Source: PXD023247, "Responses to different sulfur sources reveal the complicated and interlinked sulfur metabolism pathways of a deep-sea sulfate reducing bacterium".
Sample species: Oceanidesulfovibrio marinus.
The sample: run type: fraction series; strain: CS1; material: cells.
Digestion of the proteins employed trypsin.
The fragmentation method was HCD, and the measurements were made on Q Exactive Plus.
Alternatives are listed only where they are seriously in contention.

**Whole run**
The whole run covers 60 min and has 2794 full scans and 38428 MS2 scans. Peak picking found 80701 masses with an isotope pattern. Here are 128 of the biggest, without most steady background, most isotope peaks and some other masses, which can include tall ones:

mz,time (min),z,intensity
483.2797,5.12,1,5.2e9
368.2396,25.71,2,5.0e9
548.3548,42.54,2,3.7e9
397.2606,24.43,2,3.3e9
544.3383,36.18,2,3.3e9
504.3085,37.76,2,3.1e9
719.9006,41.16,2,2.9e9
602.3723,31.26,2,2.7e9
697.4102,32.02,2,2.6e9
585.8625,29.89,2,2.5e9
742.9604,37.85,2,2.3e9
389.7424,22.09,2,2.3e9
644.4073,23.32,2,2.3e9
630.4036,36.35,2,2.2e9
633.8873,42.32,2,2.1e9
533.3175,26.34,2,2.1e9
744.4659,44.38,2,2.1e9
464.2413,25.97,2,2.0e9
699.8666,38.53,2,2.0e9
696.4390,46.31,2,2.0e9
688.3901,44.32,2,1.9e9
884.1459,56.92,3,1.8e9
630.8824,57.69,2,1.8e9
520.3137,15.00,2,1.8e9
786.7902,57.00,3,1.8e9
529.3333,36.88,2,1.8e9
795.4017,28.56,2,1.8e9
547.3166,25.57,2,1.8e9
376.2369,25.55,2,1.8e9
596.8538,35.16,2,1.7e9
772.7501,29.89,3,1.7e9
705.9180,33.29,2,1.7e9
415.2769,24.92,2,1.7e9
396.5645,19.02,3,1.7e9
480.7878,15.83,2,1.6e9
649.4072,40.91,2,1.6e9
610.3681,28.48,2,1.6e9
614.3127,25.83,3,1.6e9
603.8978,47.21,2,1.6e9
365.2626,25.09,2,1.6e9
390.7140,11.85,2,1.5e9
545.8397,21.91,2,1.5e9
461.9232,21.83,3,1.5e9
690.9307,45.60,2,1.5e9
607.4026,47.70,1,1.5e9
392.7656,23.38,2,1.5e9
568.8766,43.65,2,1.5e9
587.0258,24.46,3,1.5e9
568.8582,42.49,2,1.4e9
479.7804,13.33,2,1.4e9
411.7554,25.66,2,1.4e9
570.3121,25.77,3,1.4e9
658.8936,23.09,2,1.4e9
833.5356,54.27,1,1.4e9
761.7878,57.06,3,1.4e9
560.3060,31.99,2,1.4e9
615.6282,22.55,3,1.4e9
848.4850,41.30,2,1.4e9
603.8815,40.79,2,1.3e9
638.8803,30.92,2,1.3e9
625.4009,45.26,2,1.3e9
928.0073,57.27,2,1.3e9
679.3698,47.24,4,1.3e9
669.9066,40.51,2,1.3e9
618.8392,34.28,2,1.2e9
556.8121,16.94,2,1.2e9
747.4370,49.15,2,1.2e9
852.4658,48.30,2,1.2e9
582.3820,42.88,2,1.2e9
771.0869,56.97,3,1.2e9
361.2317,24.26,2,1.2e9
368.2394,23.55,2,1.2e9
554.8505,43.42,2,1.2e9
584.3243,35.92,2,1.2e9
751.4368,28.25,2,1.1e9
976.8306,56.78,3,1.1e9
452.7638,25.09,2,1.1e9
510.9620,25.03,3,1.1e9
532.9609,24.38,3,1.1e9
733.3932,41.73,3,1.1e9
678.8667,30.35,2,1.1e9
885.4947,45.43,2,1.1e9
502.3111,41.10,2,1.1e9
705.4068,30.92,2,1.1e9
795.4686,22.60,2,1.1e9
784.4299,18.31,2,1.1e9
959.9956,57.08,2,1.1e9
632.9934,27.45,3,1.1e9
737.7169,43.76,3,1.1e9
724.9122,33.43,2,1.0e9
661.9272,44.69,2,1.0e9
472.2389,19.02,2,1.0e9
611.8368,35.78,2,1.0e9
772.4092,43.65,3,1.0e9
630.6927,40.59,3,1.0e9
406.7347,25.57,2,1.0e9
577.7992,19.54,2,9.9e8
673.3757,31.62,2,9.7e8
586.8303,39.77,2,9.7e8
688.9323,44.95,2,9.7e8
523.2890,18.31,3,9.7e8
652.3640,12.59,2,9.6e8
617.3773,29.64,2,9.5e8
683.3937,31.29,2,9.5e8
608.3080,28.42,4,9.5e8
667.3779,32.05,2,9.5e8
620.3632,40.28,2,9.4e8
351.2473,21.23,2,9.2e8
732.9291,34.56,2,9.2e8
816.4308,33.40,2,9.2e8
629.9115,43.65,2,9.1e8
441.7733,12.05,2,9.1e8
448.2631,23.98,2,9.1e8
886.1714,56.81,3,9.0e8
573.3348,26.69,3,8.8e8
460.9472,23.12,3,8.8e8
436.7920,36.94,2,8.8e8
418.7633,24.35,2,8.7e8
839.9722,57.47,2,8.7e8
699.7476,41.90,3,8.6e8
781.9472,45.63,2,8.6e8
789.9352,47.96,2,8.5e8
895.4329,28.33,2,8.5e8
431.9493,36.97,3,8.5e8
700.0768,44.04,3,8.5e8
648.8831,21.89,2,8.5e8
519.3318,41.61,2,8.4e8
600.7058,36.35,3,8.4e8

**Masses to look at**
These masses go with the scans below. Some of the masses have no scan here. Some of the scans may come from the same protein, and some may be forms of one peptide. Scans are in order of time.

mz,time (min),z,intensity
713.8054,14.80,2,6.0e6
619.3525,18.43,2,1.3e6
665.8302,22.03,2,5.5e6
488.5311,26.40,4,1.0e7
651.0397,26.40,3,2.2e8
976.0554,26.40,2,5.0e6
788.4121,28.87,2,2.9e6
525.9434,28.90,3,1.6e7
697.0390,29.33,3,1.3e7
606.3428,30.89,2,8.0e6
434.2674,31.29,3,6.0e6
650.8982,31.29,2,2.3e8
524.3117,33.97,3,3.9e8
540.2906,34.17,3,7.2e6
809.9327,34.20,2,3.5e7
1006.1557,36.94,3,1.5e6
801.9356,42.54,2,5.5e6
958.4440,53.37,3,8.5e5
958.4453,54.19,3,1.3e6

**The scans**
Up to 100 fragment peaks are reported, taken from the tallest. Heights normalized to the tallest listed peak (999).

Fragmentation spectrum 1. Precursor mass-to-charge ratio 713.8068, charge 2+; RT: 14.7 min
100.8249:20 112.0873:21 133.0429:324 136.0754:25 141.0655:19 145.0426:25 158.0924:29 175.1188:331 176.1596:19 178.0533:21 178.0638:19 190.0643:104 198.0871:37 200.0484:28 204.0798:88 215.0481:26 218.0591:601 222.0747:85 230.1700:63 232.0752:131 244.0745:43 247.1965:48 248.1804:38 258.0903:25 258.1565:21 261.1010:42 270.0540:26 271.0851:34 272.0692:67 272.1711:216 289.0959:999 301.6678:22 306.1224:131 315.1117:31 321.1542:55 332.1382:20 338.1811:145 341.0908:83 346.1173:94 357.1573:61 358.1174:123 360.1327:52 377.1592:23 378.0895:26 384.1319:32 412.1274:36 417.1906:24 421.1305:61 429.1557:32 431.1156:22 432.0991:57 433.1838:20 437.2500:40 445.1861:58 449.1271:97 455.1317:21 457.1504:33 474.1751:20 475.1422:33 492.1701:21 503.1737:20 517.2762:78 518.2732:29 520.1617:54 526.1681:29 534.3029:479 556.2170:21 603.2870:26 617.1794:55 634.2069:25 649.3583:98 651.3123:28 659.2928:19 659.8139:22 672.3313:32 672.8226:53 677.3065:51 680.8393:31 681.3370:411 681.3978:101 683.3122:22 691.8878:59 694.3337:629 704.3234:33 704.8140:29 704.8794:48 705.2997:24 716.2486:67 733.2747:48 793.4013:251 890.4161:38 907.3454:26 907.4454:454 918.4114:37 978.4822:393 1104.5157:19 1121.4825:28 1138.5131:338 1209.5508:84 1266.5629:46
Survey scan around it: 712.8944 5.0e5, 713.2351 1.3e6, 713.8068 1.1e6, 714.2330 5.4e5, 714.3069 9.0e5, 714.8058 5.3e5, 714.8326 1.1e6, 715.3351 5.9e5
Peak labels: y1 = 175.12, y2 = 338.18, y3 = 437.25, y4 = 534.30, y5 = 694.33, y6 = 793.40, y7 = 907.45, y8 = 978.48, y9 = 1138.51, y10 = 1209.55, y11 = 1266.56, b2 = 218.06, b3 = 289.10, b4 = 449.13, b5 = 520.16, b6 = 634.21, b7 = 733.27, y1-NH3 = 158.09, y2-NH3 = 321.15, y4-NH3 = 517.28, y5-NH3 = 677.31, y7-NH3 = 890.42, y9-NH3 = 1121.48, b2-H2O = 200.05, b3-H2O = 271.09, b4-H2O = 431.12, b6-NH3 = 617.18, b7-NH3 = 716.25, a1 = 133.04, a2 = 190.06, a3 = 261.10, a4 = 421.13, a5 = 492.17, int. AC[Carbamidomethyl]-CO = 204.08, int. AC[Carbamidomethyl] = 232.08, int. C[Carbamidomethyl]P = 258.09, int. C[Carbamidomethyl]AN = 346.12, int. VC[Carbamidomethyl]P = 357.16, int. GAC[Carbamidomethyl]A = 360.13, int. C[Carbamidomethyl]ANV = 445.19, R-NH3 immonium = 112.09, Y immonium = 136.08
What it could be:
#1 C[Carbamidomethyl]GAC[Carbamidomethyl]ANVC[Carbamidomethyl]PVYR: 0.99
Protein: 4Fe-4S dicluster domain-containing protein (E8L03_10985, A0ABX6NFS2)

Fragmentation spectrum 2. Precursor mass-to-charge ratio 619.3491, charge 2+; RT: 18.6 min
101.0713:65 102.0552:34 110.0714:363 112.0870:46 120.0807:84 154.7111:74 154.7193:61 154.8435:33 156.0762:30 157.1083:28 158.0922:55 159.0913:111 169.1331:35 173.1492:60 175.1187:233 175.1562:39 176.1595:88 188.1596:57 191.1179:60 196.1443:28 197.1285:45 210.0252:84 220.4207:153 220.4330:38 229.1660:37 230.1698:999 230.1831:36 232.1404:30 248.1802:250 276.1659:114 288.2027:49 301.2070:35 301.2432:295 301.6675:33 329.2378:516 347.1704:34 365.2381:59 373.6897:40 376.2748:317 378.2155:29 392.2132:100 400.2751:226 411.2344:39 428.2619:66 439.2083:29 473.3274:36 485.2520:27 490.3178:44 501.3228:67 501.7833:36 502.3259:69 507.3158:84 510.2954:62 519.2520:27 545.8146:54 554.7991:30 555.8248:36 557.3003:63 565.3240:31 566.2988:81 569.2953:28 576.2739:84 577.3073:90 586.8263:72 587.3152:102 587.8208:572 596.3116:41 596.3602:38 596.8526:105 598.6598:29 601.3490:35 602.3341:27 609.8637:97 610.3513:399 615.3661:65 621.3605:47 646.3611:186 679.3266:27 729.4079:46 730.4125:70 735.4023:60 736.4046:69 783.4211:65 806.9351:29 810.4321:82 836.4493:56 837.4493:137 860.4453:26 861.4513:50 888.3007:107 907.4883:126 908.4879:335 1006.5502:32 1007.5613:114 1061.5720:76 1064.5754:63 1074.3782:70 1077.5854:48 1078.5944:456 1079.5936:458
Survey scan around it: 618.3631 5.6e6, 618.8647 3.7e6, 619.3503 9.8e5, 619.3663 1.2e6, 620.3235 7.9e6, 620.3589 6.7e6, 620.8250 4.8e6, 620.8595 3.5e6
Peak labels: y1 = 175.12, y2 = 232.14, y4 = 428.26, y8 = 861.45, b5 = 810.43, b6 = 907.49, b7 = 1006.55, y1-H2O = 157.11, y1-NH3 = 158.09, y4-NH3 = 411.23, p-H2O++ = 610.35, Q immonium = 101.07, R-NH3 immonium = 112.09, F immonium = 120.08, intact tag = 230.17
What it could be:
#1 [TMT6plex]-FAQAYPVGR: 0.55
#2 other: 0.45
Protein: 4Fe-4S dicluster domain-containing protein (E8L03_10985, A0ABX6NFS2), if the peptide is right
Likely interfering peptide: [TMT6plex]-VATNNMK[TMT6plex] [z=2] - y1 = 376.27, b2 = 400.28, b3 = 501.32, y2 = 507.32, b4 = 615.37, y3 = 621.36, b5 = 729.41, y4 = 735.40, y5 = 836.45, b6 = 860.45

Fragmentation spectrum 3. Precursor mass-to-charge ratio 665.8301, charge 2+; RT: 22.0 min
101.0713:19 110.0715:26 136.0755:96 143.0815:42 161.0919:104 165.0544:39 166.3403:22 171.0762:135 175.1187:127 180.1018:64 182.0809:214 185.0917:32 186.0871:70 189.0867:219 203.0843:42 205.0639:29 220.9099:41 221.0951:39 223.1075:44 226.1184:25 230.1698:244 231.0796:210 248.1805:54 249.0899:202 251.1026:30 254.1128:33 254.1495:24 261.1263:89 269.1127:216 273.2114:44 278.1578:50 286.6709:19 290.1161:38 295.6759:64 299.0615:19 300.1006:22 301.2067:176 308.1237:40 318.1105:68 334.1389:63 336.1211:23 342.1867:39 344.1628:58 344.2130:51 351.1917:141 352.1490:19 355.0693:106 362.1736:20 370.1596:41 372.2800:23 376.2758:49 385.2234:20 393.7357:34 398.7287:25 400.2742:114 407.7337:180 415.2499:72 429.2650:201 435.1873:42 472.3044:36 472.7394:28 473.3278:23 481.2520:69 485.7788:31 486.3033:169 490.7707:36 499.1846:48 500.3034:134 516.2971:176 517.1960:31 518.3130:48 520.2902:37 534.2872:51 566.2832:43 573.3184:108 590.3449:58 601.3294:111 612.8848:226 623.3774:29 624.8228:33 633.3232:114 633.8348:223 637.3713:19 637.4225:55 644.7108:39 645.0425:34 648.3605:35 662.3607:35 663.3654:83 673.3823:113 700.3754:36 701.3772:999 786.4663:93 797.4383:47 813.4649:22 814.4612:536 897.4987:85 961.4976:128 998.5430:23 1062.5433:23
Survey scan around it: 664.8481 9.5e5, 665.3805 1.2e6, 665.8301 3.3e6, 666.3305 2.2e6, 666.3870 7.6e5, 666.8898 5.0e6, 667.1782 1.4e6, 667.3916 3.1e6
Peak labels: y1 = 182.08, y2 = 269.11, y3 = 370.16, y4 = 517.20, b1 = 344.21, b2 = 415.25, b3 = 516.30, b4 = 573.32, b5 = 701.38, b6 = 814.46, b7 = 961.50, b8 = 1062.54, y2-H2O = 251.10, y3-H2O = 352.15, y4-H2O = 499.18, y5-CH4SO = 566.28, b6-NH3 = 797.44, b7-CH4SO = 897.50, b8-CH4SO = 998.54, a5 = 673.38, a6 = 786.47, int. M[Oxidation]TS-H2O = 318.11, int. M[Oxidation]TS = 336.12, int. IM[Oxidation]T-H2O = 344.16, int. IM[Oxidation]T = 362.17, Q immonium = 101.07, Y immonium = 136.08, intact tag = 230.17
What it could be:
#1 [TMT6plex]-NATGQIM[Oxidation]TSY: 0.99
Protein: 4Fe-4S dicluster domain-containing protein (E8L03_10985, A0ABX6NFS2)

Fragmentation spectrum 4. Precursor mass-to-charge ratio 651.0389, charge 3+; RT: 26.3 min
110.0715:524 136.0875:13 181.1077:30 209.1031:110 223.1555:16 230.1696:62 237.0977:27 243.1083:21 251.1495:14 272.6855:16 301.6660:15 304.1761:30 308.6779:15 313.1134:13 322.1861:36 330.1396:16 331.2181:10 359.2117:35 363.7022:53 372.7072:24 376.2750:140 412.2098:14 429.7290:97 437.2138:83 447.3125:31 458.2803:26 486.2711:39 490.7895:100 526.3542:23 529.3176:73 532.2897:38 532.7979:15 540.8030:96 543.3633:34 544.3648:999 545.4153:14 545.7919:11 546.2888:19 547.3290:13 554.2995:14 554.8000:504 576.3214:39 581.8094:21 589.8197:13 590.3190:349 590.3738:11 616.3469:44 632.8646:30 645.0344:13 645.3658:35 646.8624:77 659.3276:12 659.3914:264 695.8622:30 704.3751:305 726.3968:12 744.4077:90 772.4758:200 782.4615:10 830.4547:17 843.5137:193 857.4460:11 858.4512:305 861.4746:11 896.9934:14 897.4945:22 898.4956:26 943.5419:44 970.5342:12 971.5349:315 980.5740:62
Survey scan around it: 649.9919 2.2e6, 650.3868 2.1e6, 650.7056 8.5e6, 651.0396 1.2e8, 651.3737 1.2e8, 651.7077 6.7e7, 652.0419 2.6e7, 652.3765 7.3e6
Peak labels: y1 = 376.28, y2 = 447.31, y3 = 544.36, y3++ = 272.69, y4 = 659.39, y5 = 772.48, y6 = 843.51, y7 = 980.57, y7++ = 490.79, y8++ = 547.33, b1 = 359.21, b2 = 458.28, b3 = 529.32, b4 = 616.35, b5 = 744.41, b6 = 858.45, b7 = 971.53, b8++ = 554.80, b9++ = 590.32, b10++ = 646.86, b11++ = 704.38, y3-H2O = 526.35, b5-H2O = 726.40, b8-H2O++ = 545.79, b8-NH3++ = 546.29, b9-NH3++ = 581.81, b11-NH3++ = 695.86, a1 = 331.22, a6 = 830.45, a7 = 943.54, p-H2O+++ = 645.03, p-NH3+++ = 645.37, int. HA-CO = 181.11, int. HA = 209.10, int. IH-CO = 223.16, int. QN = 243.11, int. IH = 251.15, int. IHA = 322.19, int. SQN = 330.14, int. HAID = 437.21, H immonium = 110.07, intact tag = 230.17
What it could be:
#1 [TMT6plex]-EVASQNIHAIDPAK[TMT6plex]: 0.99
Protein: 4Fe-4S dicluster domain-containing protein (E8L03_10985, A0ABX6NFS2)

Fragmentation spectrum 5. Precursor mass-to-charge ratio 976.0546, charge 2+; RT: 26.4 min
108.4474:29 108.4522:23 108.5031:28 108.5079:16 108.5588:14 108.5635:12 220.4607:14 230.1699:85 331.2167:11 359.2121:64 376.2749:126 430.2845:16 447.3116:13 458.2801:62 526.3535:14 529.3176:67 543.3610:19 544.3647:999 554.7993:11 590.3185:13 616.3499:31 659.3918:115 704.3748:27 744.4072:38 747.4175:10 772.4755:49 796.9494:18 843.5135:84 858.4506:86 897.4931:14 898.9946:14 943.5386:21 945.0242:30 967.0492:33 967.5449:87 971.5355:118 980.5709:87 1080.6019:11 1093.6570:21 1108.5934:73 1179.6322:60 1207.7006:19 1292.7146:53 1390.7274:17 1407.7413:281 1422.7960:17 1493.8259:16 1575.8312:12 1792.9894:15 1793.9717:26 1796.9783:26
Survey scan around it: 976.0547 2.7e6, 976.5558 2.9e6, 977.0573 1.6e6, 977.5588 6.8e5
Same neutral mass as scan 4, in a different charge state and at about the same time. Recurring here: that scan's b11++, y1, y2, y3, y4, y5, y6 and y7.
Peak labels: y1 = 376.27, y2 = 447.31, y3 = 544.36, y4 = 659.39, y5 = 772.48, y6 = 843.51, y7 = 980.57, y8 = 1093.66, y9 = 1207.70, y11 = 1422.80, y12 = 1493.83, y12++ = 747.42, y13++ = 796.95, b1 = 359.21, b2 = 458.28, b3 = 529.32, b4 = 616.35, b5 = 744.41, b6 = 858.45, b7 = 971.54, b8 = 1108.59, b8++ = 554.80, b9 = 1179.63, b9++ = 590.32, b10 = 1292.71, b11 = 1407.74, b11++ = 704.37, b13 = 1575.83, y3-H2O = 526.35, a1 = 331.22, a2 = 430.28, a7 = 943.54, a8 = 1080.60, p-H2O++ = 967.05, p-NH3++ = 967.54, intact tag = 230.17
What it could be:
#1 [TMT6plex]-EVASQNIHAIDPAK[TMT6plex]: 0.99
Protein: 4Fe-4S dicluster domain-containing protein (E8L03_10985, A0ABX6NFS2)

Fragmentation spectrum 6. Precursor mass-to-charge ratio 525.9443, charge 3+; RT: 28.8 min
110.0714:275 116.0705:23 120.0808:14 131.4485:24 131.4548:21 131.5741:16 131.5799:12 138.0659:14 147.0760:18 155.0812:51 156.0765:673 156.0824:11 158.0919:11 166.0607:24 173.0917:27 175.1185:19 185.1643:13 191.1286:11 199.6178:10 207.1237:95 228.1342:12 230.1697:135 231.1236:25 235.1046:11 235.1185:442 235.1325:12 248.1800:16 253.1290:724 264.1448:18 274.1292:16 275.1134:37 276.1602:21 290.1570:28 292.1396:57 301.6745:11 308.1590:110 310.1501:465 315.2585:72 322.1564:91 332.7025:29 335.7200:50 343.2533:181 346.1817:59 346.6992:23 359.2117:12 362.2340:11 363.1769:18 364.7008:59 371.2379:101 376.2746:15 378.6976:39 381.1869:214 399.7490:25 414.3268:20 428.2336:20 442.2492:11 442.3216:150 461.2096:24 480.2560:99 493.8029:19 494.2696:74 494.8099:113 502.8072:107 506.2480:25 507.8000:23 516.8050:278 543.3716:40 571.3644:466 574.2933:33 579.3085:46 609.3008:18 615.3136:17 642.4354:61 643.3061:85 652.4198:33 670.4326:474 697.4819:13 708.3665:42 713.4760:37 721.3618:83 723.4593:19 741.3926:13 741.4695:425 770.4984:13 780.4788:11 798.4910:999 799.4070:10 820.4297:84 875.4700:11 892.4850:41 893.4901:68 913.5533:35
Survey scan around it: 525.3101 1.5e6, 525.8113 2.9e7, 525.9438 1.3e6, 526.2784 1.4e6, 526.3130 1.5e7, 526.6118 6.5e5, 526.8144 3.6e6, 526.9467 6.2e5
Peak labels: y1 = 175.12, y3 = 346.18, y4 = 461.21, y5 = 574.29, y6 = 721.36, y7 = 820.43, b1 = 359.21, b2 = 506.25, b3 = 643.31, b3++ = 322.16, b4++ = 378.70, b5++ = 428.23, y1-NH3 = 158.09, b2-CH4SO = 442.25, b3-CH4SO = 579.31, a3 = 615.31, H immonium = 110.07, F immonium = 120.08, intact tag = 230.17
What it could be:
#1 [TMT6plex]-EM[Oxidation]HIVFLDNGR: 0.90
Protein: 4Fe-4S dicluster domain-containing protein (E8L03_10985, A0ABX6NFS2)

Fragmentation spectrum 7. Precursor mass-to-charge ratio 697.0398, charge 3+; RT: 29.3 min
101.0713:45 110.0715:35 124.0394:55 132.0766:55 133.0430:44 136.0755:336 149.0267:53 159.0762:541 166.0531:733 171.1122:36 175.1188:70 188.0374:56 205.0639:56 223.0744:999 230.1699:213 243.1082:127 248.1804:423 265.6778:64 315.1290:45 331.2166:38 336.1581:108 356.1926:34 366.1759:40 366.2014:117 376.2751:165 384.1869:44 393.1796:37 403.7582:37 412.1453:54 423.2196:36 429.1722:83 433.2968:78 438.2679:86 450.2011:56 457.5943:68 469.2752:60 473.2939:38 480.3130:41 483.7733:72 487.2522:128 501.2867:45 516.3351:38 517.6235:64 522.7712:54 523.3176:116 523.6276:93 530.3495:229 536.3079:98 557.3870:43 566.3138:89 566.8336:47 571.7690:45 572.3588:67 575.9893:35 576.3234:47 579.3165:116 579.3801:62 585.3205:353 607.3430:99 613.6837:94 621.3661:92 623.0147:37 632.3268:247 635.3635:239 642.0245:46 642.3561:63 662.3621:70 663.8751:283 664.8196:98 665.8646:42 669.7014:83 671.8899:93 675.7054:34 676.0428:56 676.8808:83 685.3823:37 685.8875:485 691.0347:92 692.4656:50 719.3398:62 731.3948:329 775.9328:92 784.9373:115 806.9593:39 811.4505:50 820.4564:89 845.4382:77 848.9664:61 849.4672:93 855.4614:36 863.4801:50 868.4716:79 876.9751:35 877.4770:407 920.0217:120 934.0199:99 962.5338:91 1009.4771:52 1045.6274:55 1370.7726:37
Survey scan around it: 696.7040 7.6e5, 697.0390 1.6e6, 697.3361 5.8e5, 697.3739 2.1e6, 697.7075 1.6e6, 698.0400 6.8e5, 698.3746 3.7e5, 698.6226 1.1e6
Peak labels: y1 = 376.28, y2 = 536.31, y3 = 607.34, y6 = 1009.48, b2 = 480.31, b3 = 579.38, b4 = 692.47, b5++ = 403.76, b6++ = 483.77, Q immonium = 101.07, H immonium = 110.07, C(cam) immonium = 133.04, intact tag = 230.17
What it could be:
#1 [TMT6plex]-HLVLNC[Carbamidomethyl]INC[Carbamidomethyl]QAC[Carbamidomethyl]K[TMT6plex] with an M+1 precursor: 0.85
#2 other: 0.15
Protein: 4Fe-4S dicluster domain-containing protein (E8L03_10985, A0ABX6NFS2)

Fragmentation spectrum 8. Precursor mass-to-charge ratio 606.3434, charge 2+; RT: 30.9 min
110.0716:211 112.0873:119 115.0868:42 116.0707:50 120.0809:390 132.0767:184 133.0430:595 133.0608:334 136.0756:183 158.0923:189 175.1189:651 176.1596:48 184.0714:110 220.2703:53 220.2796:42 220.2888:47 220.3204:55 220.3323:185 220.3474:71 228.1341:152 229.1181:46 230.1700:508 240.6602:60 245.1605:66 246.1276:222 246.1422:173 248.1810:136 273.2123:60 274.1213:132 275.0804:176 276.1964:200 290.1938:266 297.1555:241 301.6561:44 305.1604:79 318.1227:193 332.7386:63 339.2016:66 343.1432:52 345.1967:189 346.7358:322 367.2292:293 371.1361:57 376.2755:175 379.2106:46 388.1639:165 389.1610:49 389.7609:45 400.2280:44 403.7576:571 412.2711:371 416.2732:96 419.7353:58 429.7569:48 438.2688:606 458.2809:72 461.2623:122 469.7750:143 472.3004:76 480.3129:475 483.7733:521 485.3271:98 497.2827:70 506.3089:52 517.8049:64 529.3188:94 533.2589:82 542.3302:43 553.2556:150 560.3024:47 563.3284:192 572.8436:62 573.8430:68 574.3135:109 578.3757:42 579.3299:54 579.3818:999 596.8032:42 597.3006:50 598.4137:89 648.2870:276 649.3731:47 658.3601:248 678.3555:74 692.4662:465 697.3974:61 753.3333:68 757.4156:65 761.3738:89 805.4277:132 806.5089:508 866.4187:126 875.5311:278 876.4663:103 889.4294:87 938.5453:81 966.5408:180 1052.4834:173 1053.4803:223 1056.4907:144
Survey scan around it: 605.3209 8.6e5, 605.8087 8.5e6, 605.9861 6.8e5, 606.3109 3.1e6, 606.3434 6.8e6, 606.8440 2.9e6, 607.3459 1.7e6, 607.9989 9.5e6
Peak labels: y1 = 133.06, y2 = 246.14, b1 = 367.23, b2 = 480.31, b3 = 579.38, b4 = 692.47, b4++ = 346.74, b5 = 806.51, b5++ = 403.76, b6 = 966.54, b6++ = 483.77, y2-H2O = 228.13, y2-NH3 = 229.12, y3-H2O = 388.16, a6 = 938.55, H immonium = 110.07, C(cam) immonium = 133.04, intact tag = 230.17
What it could be:
#1 [TMT6plex]-HLVLNC[Carbamidomethyl]IN: 0.99
Protein: 4Fe-4S dicluster domain-containing protein (E8L03_10985, A0ABX6NFS2)

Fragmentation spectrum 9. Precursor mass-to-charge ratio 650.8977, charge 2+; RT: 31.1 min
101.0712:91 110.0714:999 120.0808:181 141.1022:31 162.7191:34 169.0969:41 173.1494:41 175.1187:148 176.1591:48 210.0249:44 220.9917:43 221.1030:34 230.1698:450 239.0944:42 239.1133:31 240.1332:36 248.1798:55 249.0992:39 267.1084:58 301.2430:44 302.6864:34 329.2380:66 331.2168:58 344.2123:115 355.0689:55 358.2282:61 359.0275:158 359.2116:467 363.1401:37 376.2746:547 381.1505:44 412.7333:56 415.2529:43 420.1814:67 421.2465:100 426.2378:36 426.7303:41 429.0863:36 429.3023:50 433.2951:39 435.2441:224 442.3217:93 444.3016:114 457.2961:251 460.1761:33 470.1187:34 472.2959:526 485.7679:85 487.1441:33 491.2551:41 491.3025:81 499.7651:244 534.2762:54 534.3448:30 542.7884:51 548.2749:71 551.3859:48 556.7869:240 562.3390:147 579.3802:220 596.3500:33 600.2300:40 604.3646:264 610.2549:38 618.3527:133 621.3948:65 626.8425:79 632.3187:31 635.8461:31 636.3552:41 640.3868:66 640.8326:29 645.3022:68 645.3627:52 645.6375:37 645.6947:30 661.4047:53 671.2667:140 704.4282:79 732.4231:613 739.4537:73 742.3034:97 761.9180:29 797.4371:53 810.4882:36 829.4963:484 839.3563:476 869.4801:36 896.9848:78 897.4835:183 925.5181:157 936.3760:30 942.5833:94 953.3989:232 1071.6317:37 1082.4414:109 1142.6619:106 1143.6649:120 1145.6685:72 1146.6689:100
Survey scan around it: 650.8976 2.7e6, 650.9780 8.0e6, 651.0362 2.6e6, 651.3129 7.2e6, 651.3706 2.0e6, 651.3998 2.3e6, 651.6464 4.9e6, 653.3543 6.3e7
Peak labels: y1 = 376.27, y2 = 491.30, y3 = 562.34, y4 = 661.40, y6 = 829.50, y6++ = 415.25, y7 = 942.58, b1 = 359.21, b2 = 472.30, b4 = 640.39, b5 = 739.45, b6 = 810.49, b7 = 925.52, a1 = 331.22, a2 = 444.30, intact tag = 230.17
What it could be:
#1 [TMT6plex]-ELPAVADK[TMT6plex]: 0.99
Protein: 4Fe-4S dicluster domain-containing protein (E8L03_10985, A0ABX6NFS2)

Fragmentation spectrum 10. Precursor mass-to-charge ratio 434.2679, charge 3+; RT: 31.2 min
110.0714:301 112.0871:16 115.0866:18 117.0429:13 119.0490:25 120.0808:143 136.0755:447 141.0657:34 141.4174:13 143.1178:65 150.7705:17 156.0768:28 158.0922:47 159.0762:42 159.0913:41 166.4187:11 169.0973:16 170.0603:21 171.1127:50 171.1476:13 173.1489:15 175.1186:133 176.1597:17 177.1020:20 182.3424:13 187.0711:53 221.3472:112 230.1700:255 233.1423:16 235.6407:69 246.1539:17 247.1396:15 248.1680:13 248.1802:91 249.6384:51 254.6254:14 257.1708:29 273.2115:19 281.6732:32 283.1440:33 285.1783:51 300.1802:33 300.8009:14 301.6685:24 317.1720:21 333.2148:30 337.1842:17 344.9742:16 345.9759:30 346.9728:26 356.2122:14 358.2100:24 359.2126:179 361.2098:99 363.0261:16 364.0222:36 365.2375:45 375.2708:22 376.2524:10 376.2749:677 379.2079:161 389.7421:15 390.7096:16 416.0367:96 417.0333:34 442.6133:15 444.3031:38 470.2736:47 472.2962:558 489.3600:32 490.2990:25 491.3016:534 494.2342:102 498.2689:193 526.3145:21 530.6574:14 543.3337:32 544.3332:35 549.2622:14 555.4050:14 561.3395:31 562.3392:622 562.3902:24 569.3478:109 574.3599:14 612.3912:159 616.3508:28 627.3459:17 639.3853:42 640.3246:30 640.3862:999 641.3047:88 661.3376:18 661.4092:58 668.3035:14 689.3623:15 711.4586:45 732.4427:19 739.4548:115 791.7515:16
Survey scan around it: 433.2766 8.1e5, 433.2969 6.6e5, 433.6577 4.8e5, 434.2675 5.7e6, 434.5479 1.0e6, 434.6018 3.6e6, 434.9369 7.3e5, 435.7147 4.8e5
Same neutral mass as scan 9, at another charge and at about the same time. Shared peaks include scan 9's b1, b2, b4, b5, y1, y2, y3 and y4.
Peak labels: y1 = 376.27, y2 = 491.30, y2++ = 246.15, y3 = 562.34, y3++ = 281.67, y4 = 661.41, y5 = 732.44, b1 = 359.21, b2 = 472.30, b3 = 569.35, b4 = 640.39, b5 = 739.45, y3-H2O = 544.33, y5-NH3++ = 358.21, a2 = 444.30, a4 = 612.39, a5 = 711.46, int. AV-CO = 143.12, int. AD-CO = 159.08, int. PA = 169.10, int. AV = 171.11, int. AD = 187.07, intact tag = 230.17
What it could be:
#1 [TMT6plex]-ELPAVADK[TMT6plex]: 0.99
Protein: 4Fe-4S dicluster domain-containing protein (E8L03_10985, A0ABX6NFS2)

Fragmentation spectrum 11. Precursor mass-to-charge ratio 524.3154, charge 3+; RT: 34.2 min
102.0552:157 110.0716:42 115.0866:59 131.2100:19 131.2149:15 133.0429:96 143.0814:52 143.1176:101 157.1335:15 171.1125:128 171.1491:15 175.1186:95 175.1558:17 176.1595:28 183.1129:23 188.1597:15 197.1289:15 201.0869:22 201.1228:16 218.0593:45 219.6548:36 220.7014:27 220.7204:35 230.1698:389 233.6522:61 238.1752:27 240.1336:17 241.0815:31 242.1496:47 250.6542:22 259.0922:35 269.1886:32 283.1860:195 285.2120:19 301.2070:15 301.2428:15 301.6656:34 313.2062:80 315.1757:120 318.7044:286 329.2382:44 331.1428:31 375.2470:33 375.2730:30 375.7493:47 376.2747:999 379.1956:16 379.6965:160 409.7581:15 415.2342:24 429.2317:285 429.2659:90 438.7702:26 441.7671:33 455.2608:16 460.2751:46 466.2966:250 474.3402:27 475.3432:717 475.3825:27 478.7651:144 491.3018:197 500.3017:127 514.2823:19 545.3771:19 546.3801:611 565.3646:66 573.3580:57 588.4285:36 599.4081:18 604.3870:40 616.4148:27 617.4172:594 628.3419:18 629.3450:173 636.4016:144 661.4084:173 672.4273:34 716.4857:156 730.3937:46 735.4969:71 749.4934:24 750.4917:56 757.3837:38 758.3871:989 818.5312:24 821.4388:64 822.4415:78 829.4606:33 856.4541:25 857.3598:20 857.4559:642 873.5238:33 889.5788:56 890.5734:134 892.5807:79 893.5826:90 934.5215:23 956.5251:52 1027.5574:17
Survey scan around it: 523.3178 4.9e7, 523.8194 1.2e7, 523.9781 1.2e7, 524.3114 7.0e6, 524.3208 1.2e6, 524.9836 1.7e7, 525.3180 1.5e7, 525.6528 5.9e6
Peak labels: y1 = 376.27, y2 = 491.30, y3 = 604.39, y4 = 661.41, y5 = 821.44, y6 = 934.52, b1 = 329.24, b2 = 466.30, b2++ = 233.65, b3 = 565.36, b3++ = 283.19, b4 = 636.40, b4++ = 318.70, b5++ = 375.25, b6++ = 455.26, a1 = 301.24, int. LC[Carbamidomethyl]G = 331.14, H immonium = 110.07, C(cam) immonium = 133.04, intact tag = 230.17, b5++ isotope = 375.75, y5 isotope = 822.44
What it could be:
#1 [TMT6plex]-VHVALC[Carbamidomethyl]GLDK[TMT6plex] with an M+1 precursor: 0.99
Protein: 4Fe-4S dicluster domain-containing protein (E8L03_10985, A0ABX6NFS2)

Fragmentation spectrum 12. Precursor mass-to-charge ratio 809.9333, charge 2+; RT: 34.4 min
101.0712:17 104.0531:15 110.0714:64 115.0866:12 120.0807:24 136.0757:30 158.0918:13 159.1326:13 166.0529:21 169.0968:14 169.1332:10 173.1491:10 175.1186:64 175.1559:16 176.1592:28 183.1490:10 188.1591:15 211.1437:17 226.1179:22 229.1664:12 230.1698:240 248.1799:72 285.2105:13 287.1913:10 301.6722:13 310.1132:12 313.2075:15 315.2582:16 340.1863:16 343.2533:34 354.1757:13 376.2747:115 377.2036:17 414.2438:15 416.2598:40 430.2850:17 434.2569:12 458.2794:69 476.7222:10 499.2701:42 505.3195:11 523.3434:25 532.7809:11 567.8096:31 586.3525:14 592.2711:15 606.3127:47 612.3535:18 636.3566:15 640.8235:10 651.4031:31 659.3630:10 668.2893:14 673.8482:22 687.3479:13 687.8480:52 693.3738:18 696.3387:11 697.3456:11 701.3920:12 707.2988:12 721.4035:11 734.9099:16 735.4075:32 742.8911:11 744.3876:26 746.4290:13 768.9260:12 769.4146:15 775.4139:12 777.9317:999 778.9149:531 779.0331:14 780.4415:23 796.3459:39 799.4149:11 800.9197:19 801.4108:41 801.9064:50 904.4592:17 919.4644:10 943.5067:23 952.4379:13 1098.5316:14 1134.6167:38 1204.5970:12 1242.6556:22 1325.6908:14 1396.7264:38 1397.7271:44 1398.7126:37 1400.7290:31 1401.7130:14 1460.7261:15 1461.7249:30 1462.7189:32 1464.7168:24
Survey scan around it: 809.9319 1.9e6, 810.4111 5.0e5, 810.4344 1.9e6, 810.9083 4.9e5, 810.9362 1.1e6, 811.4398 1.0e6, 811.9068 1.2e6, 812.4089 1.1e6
Peak labels: y1 = 376.27, y2 = 523.34, y3 = 651.40, y4 = 780.44, y5 = 943.51, y8 = 1242.66, b1 = 377.20, b3-CH4SO = 499.27, b4-CH4SO = 612.35, b5-CH4SO = 775.41, b6-CH4SO = 904.46, p-CH4SO++ = 777.93, p-H2O++ = 800.92, p-NH3++ = 801.41, Q immonium = 101.07, M immonium = 104.05, F immonium = 120.08, Y immonium = 136.08, intact tag = 230.17, p-NH3++ isotope = 801.91
What it could be:
#1 [TMT6plex]-M[Oxidation]GELYEQFK[TMT6plex]: 0.90
Protein: 4Fe-4S dicluster domain-containing protein (E8L03_10985, A0ABX6NFS2)

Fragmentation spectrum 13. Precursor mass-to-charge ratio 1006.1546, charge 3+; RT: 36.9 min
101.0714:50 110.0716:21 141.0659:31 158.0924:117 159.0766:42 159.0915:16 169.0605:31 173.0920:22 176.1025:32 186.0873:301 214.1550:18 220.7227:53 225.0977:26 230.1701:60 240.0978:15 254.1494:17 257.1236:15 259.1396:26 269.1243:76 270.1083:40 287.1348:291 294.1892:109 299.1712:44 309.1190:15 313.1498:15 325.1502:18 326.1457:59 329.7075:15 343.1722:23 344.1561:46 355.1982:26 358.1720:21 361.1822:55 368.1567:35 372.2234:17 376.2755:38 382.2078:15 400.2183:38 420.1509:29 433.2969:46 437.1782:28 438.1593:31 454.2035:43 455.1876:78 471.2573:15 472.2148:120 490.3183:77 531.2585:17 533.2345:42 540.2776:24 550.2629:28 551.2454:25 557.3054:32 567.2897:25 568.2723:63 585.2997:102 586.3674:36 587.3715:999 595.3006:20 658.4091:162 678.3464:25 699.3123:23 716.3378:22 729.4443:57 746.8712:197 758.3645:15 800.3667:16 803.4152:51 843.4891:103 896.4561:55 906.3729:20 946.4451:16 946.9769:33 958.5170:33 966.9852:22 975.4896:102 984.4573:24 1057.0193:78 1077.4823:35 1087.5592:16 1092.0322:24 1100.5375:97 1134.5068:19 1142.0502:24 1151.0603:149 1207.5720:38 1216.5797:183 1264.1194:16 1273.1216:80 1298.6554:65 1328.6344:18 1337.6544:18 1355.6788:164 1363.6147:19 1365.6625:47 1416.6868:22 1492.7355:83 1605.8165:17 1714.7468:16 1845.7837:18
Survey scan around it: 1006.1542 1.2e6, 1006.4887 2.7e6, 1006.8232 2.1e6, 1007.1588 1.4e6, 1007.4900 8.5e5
Peak labels: y1 = 376.28, y2 = 433.30, y3 = 490.32, y4 = 587.37, y4++ = 294.19, y5 = 658.41, y5++ = 329.71, y6 = 729.44, y7 = 843.49, y8 = 958.52, y9 = 1087.56, y11 = 1298.66, y12 = 1355.68, y12++ = 678.35, y13 = 1492.74, y13++ = 746.87, y14 = 1605.82, y14++ = 803.42, y15++ = 896.46, y16++ = 946.98, y17++ = 975.49, y18++ = 1057.02, y19++ = 1100.54, y20++ = 1151.06, y21++ = 1216.58, y22++ = 1273.12, y24++ = 1365.66, b2 = 186.09, b3 = 287.13, b4 = 344.16, b5 = 472.21, b6 = 585.30, b7 = 716.34, y12-H2O = 1337.65, y19-NH3++ = 1092.03, y20-H2O++ = 1142.05, y21-H2O++ = 1207.57, y22-H2O++ = 1264.12, y23-NH3++ = 1328.63, b2-NH3 = 169.06, b3-H2O = 269.12, b3-NH3 = 270.11, b4-H2O = 326.15, b5-H2O = 454.20, b5-NH3 = 455.19, b6-H2O = 567.29, b6-NH3 = 568.27, b7-NH3 = 699.31, b8-NH3 = 800.37, a2 = 158.09, a3 = 259.14, a6 = 557.31, int. TG-H2O = 141.07, int. TG = 159.08, int. AT = 173.09, int. NAA = 257.12, int. GQI = 299.17, int. ATGQ = 358.17, int. TGQI = 400.22, Q immonium = 101.07, H immonium = 110.07, W immonium = 159.09, intact tag = 230.17
What it could be:
#1 NATGQIMTSYGTWIHGPNEDNAAPGGK[TMT6plex]: 0.99
Protein: 4Fe-4S dicluster domain-containing protein (E8L03_10985, A0ABX6NFS2)

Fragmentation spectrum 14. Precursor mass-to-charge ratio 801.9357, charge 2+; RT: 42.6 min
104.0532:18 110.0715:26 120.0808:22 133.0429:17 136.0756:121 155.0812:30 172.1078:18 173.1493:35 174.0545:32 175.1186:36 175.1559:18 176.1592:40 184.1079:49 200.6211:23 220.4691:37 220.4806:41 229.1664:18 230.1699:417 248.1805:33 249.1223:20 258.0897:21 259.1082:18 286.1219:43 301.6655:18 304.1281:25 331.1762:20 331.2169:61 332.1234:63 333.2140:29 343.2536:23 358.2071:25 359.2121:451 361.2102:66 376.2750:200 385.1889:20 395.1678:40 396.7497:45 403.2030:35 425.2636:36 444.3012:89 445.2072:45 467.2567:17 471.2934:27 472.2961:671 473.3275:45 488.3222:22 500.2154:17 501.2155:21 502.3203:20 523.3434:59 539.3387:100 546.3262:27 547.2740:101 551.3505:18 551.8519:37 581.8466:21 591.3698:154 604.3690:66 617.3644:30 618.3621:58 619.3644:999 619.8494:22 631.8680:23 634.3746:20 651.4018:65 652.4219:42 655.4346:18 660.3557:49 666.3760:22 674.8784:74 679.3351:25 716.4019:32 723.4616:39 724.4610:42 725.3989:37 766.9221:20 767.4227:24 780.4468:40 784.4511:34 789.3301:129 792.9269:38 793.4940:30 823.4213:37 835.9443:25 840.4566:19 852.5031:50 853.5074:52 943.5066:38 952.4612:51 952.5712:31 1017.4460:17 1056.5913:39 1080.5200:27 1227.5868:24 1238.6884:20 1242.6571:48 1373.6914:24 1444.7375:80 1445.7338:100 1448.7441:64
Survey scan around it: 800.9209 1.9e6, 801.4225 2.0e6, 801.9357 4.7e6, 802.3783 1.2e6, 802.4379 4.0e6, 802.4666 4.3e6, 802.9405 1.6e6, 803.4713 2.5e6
Relative to scan 12, the neutral mass is about 16.00 Da lighter. The peaks in common include scan 12's y1, y2, y3, y4, y5 and y8. Shifted by that mass: scan 12's b1 to 361.21.
Peak labels: y1 = 376.28, y2 = 523.34, y3 = 651.40, y4 = 780.45, y5 = 943.51, y6 = 1056.59, y8 = 1242.66, b1 = 361.21, b3 = 547.27, b4 = 660.36, b5 = 823.42, b6 = 952.46, b7 = 1080.52, b8 = 1227.59, y3-NH3 = 634.37, a1 = 333.21, p-H2O++ = 792.93, M immonium = 104.05, F immonium = 120.08, Y immonium = 136.08, intact tag = 230.17
What it could be:
#1 [TMT6plex]-MGELYEQFK[TMT6plex]: 0.99
Protein: 4Fe-4S dicluster domain-containing protein (E8L03_10985, A0ABX6NFS2)

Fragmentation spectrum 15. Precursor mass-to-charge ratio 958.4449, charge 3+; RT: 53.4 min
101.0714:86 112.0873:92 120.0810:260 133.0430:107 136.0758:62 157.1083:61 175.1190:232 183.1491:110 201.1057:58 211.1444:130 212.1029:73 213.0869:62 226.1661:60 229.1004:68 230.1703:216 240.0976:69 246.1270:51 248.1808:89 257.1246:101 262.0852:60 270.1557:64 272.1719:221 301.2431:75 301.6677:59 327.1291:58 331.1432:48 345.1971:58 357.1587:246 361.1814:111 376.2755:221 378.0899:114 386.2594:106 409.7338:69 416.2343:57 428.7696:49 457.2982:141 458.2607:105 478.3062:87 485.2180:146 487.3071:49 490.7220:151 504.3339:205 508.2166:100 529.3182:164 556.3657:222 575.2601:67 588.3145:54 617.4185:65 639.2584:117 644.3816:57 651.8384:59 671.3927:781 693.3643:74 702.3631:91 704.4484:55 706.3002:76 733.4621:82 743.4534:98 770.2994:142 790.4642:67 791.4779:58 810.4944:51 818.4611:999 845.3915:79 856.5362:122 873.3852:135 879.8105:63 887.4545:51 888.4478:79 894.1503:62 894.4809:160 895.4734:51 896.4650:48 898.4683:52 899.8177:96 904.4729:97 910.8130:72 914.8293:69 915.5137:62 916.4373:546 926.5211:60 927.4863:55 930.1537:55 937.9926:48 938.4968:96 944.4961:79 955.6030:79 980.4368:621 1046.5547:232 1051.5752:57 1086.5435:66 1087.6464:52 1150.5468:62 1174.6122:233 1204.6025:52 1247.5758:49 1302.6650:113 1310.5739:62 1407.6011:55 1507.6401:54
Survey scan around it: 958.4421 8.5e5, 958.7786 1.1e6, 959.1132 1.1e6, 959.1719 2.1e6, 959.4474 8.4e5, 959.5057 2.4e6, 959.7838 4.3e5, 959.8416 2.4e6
Peak labels: y1 = 175.12, y3 = 361.18, y4 = 508.22, y5 = 639.26, y6 = 770.30, y8 = 980.44, y8++ = 490.72, y10 = 1150.55, y11 = 1310.57, b2 = 386.26, b3 = 457.30, b4 = 556.37, b5 = 671.39, b6 = 818.46, b7 = 915.51, b8 = 1046.55, b9 = 1174.61, b10 = 1302.67, y1-H2O = 157.11, y5-CH4SO = 575.26, y6-CH4SO = 706.30, y8-CH4SO = 916.44, y10-CH4SO = 1086.54, a6 = 790.46, int. C[Carbamidomethyl]GL = 331.14, int. PMQ = 357.16, int. C[Carbamidomethyl]C[Carbamidomethyl]G = 378.09, int. PMQQ = 485.22, Q immonium = 101.07, R-NH3 immonium = 112.09, F immonium = 120.08, C(cam) immonium = 133.04, intact tag = 230.17
What it could be:
#1 [TMT6plex]-GVAVDFPMQQTC[Carbamidomethyl]C[Carbamidomethyl]GLPLMMM[Oxidation]GER: 0.90
#2 [TMT6plex]-GVAVDFPMQQTC[Carbamidomethyl]C[Carbamidomethyl]GLPLMM[Oxidation]MGER: 0.05
Protein: 4Fe-4S dicluster domain-containing protein (E8L03_10985, A0ABX6NFS2)

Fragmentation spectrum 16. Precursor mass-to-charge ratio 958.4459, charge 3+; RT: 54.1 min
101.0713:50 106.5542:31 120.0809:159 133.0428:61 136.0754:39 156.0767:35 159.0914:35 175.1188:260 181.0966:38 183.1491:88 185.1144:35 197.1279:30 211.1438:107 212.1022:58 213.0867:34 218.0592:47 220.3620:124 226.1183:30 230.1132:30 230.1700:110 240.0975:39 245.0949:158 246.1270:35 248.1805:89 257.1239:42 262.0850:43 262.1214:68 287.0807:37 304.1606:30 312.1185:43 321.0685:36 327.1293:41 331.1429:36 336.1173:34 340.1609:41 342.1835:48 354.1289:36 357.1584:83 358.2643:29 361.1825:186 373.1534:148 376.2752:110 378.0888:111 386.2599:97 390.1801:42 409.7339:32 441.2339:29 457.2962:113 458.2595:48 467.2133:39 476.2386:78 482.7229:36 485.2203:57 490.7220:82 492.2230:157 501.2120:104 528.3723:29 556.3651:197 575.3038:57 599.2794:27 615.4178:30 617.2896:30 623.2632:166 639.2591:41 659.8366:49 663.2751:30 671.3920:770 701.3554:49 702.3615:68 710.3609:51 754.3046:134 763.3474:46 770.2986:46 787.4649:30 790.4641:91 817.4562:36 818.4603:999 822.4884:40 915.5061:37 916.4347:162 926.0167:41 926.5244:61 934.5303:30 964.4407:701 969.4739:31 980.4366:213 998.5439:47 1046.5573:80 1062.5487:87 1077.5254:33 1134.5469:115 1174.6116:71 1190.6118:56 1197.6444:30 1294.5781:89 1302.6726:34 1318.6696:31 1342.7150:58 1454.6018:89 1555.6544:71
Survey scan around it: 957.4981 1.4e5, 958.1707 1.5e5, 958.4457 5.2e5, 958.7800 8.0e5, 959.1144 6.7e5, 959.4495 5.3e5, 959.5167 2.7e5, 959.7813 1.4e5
The same precursor as scan 15. A modification may sit on another residue here, which would move the fragments between the two sites. Shared peaks include scan 15's b2, b3, b4, b5, b6, b7, y1 and y3.
Peak labels: y1 = 175.12, y2 = 304.16, y3 = 361.18, y3++ = 181.10, y4 = 492.22, y5 = 623.26, y6 = 754.30, y8 = 964.44, y8++ = 482.72, y9 = 1077.53, y10 = 1134.55, y11 = 1294.58, y12 = 1454.60, y13 = 1555.65, b2 = 386.26, b3 = 457.30, b4 = 556.37, b5 = 671.39, b6 = 818.46, b7 = 915.51, b8 = 1062.55, b9 = 1190.61, b10 = 1318.67, b8-CH4SO = 998.54, a2 = 358.26, a4 = 528.37, a6 = 790.46, int. LP-CO = 183.15, int. LP = 211.14, int. QT-H2O = 212.10, int. C[Carbamidomethyl]G = 218.06, int. QT = 230.11, int. PM[Oxidation] = 245.09, int. QQ = 257.12, int. TC[Carbamidomethyl] = 262.09, int. C[Carbamidomethyl]C[Carbamidomethyl] = 321.07, int. C[Carbamidomethyl]GL = 331.14, int. PLM = 342.18, int. PM[Oxidation]Q = 373.15, int. C[Carbamidomethyl]C[Carbamidomethyl]G = 378.09, int. PM[Oxidation]QQ = 501.21, Q immonium = 101.07, F immonium = 120.08, C(cam) immonium = 133.04, intact tag = 230.17
What it could be:
#1 [TMT6plex]-GVAVDFPM[Oxidation]QQTC[Carbamidomethyl]C[Carbamidomethyl]GLPLMMMGER: 0.99
Protein: 4Fe-4S dicluster domain-containing protein (E8L03_10985, A0ABX6NFS2)

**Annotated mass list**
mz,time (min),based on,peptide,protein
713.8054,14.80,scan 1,C[Carbamidomethyl]GAC[Carbamidomethyl]ANVC[Carbamidomethyl]PVYR,4Fe-4S dicluster domain-containing protein (A0ABX6NFS2)
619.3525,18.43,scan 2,[TMT6plex]-FAQAYPVGR (uncertain),"4Fe-4S dicluster domain-containing protein (A0ABX6NFS2), if the peptide is right"
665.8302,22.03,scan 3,[TMT6plex]-NATGQIM[Oxidation]TSY,4Fe-4S dicluster domain-containing protein (A0ABX6NFS2)
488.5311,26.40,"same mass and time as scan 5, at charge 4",[TMT6plex]-EVASQNIHAIDPAK[TMT6plex],4Fe-4S dicluster domain-containing protein (A0ABX6NFS2)
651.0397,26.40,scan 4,[TMT6plex]-EVASQNIHAIDPAK[TMT6plex],4Fe-4S dicluster domain-containing protein (A0ABX6NFS2)
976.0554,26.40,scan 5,[TMT6plex]-EVASQNIHAIDPAK[TMT6plex],4Fe-4S dicluster domain-containing protein (A0ABX6NFS2)
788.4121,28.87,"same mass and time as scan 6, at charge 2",[TMT6plex]-EM[Oxidation]HIVFLDNGR,4Fe-4S dicluster domain-containing protein (A0ABX6NFS2)
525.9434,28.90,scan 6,[TMT6plex]-EM[Oxidation]HIVFLDNGR,4Fe-4S dicluster domain-containing protein (A0ABX6NFS2)
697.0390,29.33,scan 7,[TMT6plex]-HLVLNC[Carbamidomethyl]INC[Carbamidomethyl]QAC[Carbamidomethyl]K[TMT6plex] with an M+1 precursor,4Fe-4S dicluster domain-containing protein (A0ABX6NFS2)
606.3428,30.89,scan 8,[TMT6plex]-HLVLNC[Carbamidomethyl]IN,4Fe-4S dicluster domain-containing protein (A0ABX6NFS2)
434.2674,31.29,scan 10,[TMT6plex]-ELPAVADK[TMT6plex],4Fe-4S dicluster domain-containing protein (A0ABX6NFS2)
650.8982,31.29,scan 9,[TMT6plex]-ELPAVADK[TMT6plex],4Fe-4S dicluster domain-containing protein (A0ABX6NFS2)
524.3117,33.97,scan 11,[TMT6plex]-VHVALC[Carbamidomethyl]GLDK[TMT6plex] with an M+1 precursor,4Fe-4S dicluster domain-containing protein (A0ABX6NFS2)
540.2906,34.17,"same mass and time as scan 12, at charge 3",[TMT6plex]-M[Oxidation]GELYEQFK[TMT6plex],4Fe-4S dicluster domain-containing protein (A0ABX6NFS2)
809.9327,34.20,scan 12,[TMT6plex]-M[Oxidation]GELYEQFK[TMT6plex],4Fe-4S dicluster domain-containing protein (A0ABX6NFS2)
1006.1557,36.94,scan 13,NATGQIMTSYGTWIHGPNEDNAAPGGK[TMT6plex],4Fe-4S dicluster domain-containing protein (A0ABX6NFS2)
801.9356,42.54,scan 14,[TMT6plex]-MGELYEQFK[TMT6plex],4Fe-4S dicluster domain-containing protein (A0ABX6NFS2)
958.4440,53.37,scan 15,[TMT6plex]-GVAVDFPMQQTC[Carbamidomethyl]C[Carbamidomethyl]GLPLMMM[Oxidation]GER (site uncertain),4Fe-4S dicluster domain-containing protein (A0ABX6NFS2)
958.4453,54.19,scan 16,[TMT6plex]-GVAVDFPM[Oxidation]QQTC[Carbamidomethyl]C[Carbamidomethyl]GLPLMMMGER,4Fe-4S dicluster domain-containing protein (A0ABX6NFS2)

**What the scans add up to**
- Scans 1, 3, 4, 5, 6, 7, 8, 9, 10, 11, 12, 13, 14, 15 and 16: 11 peptides of 4Fe-4S dicluster domain-containing protein (E8L03_10985, A0ABX6NFS2). These scans cover residues 65-73, 233-242, 260-286, 288-298, 316-327, 358-370, 455-462, 509-531 and 536-549 of its 722 residues. Scan 2 may belong here too.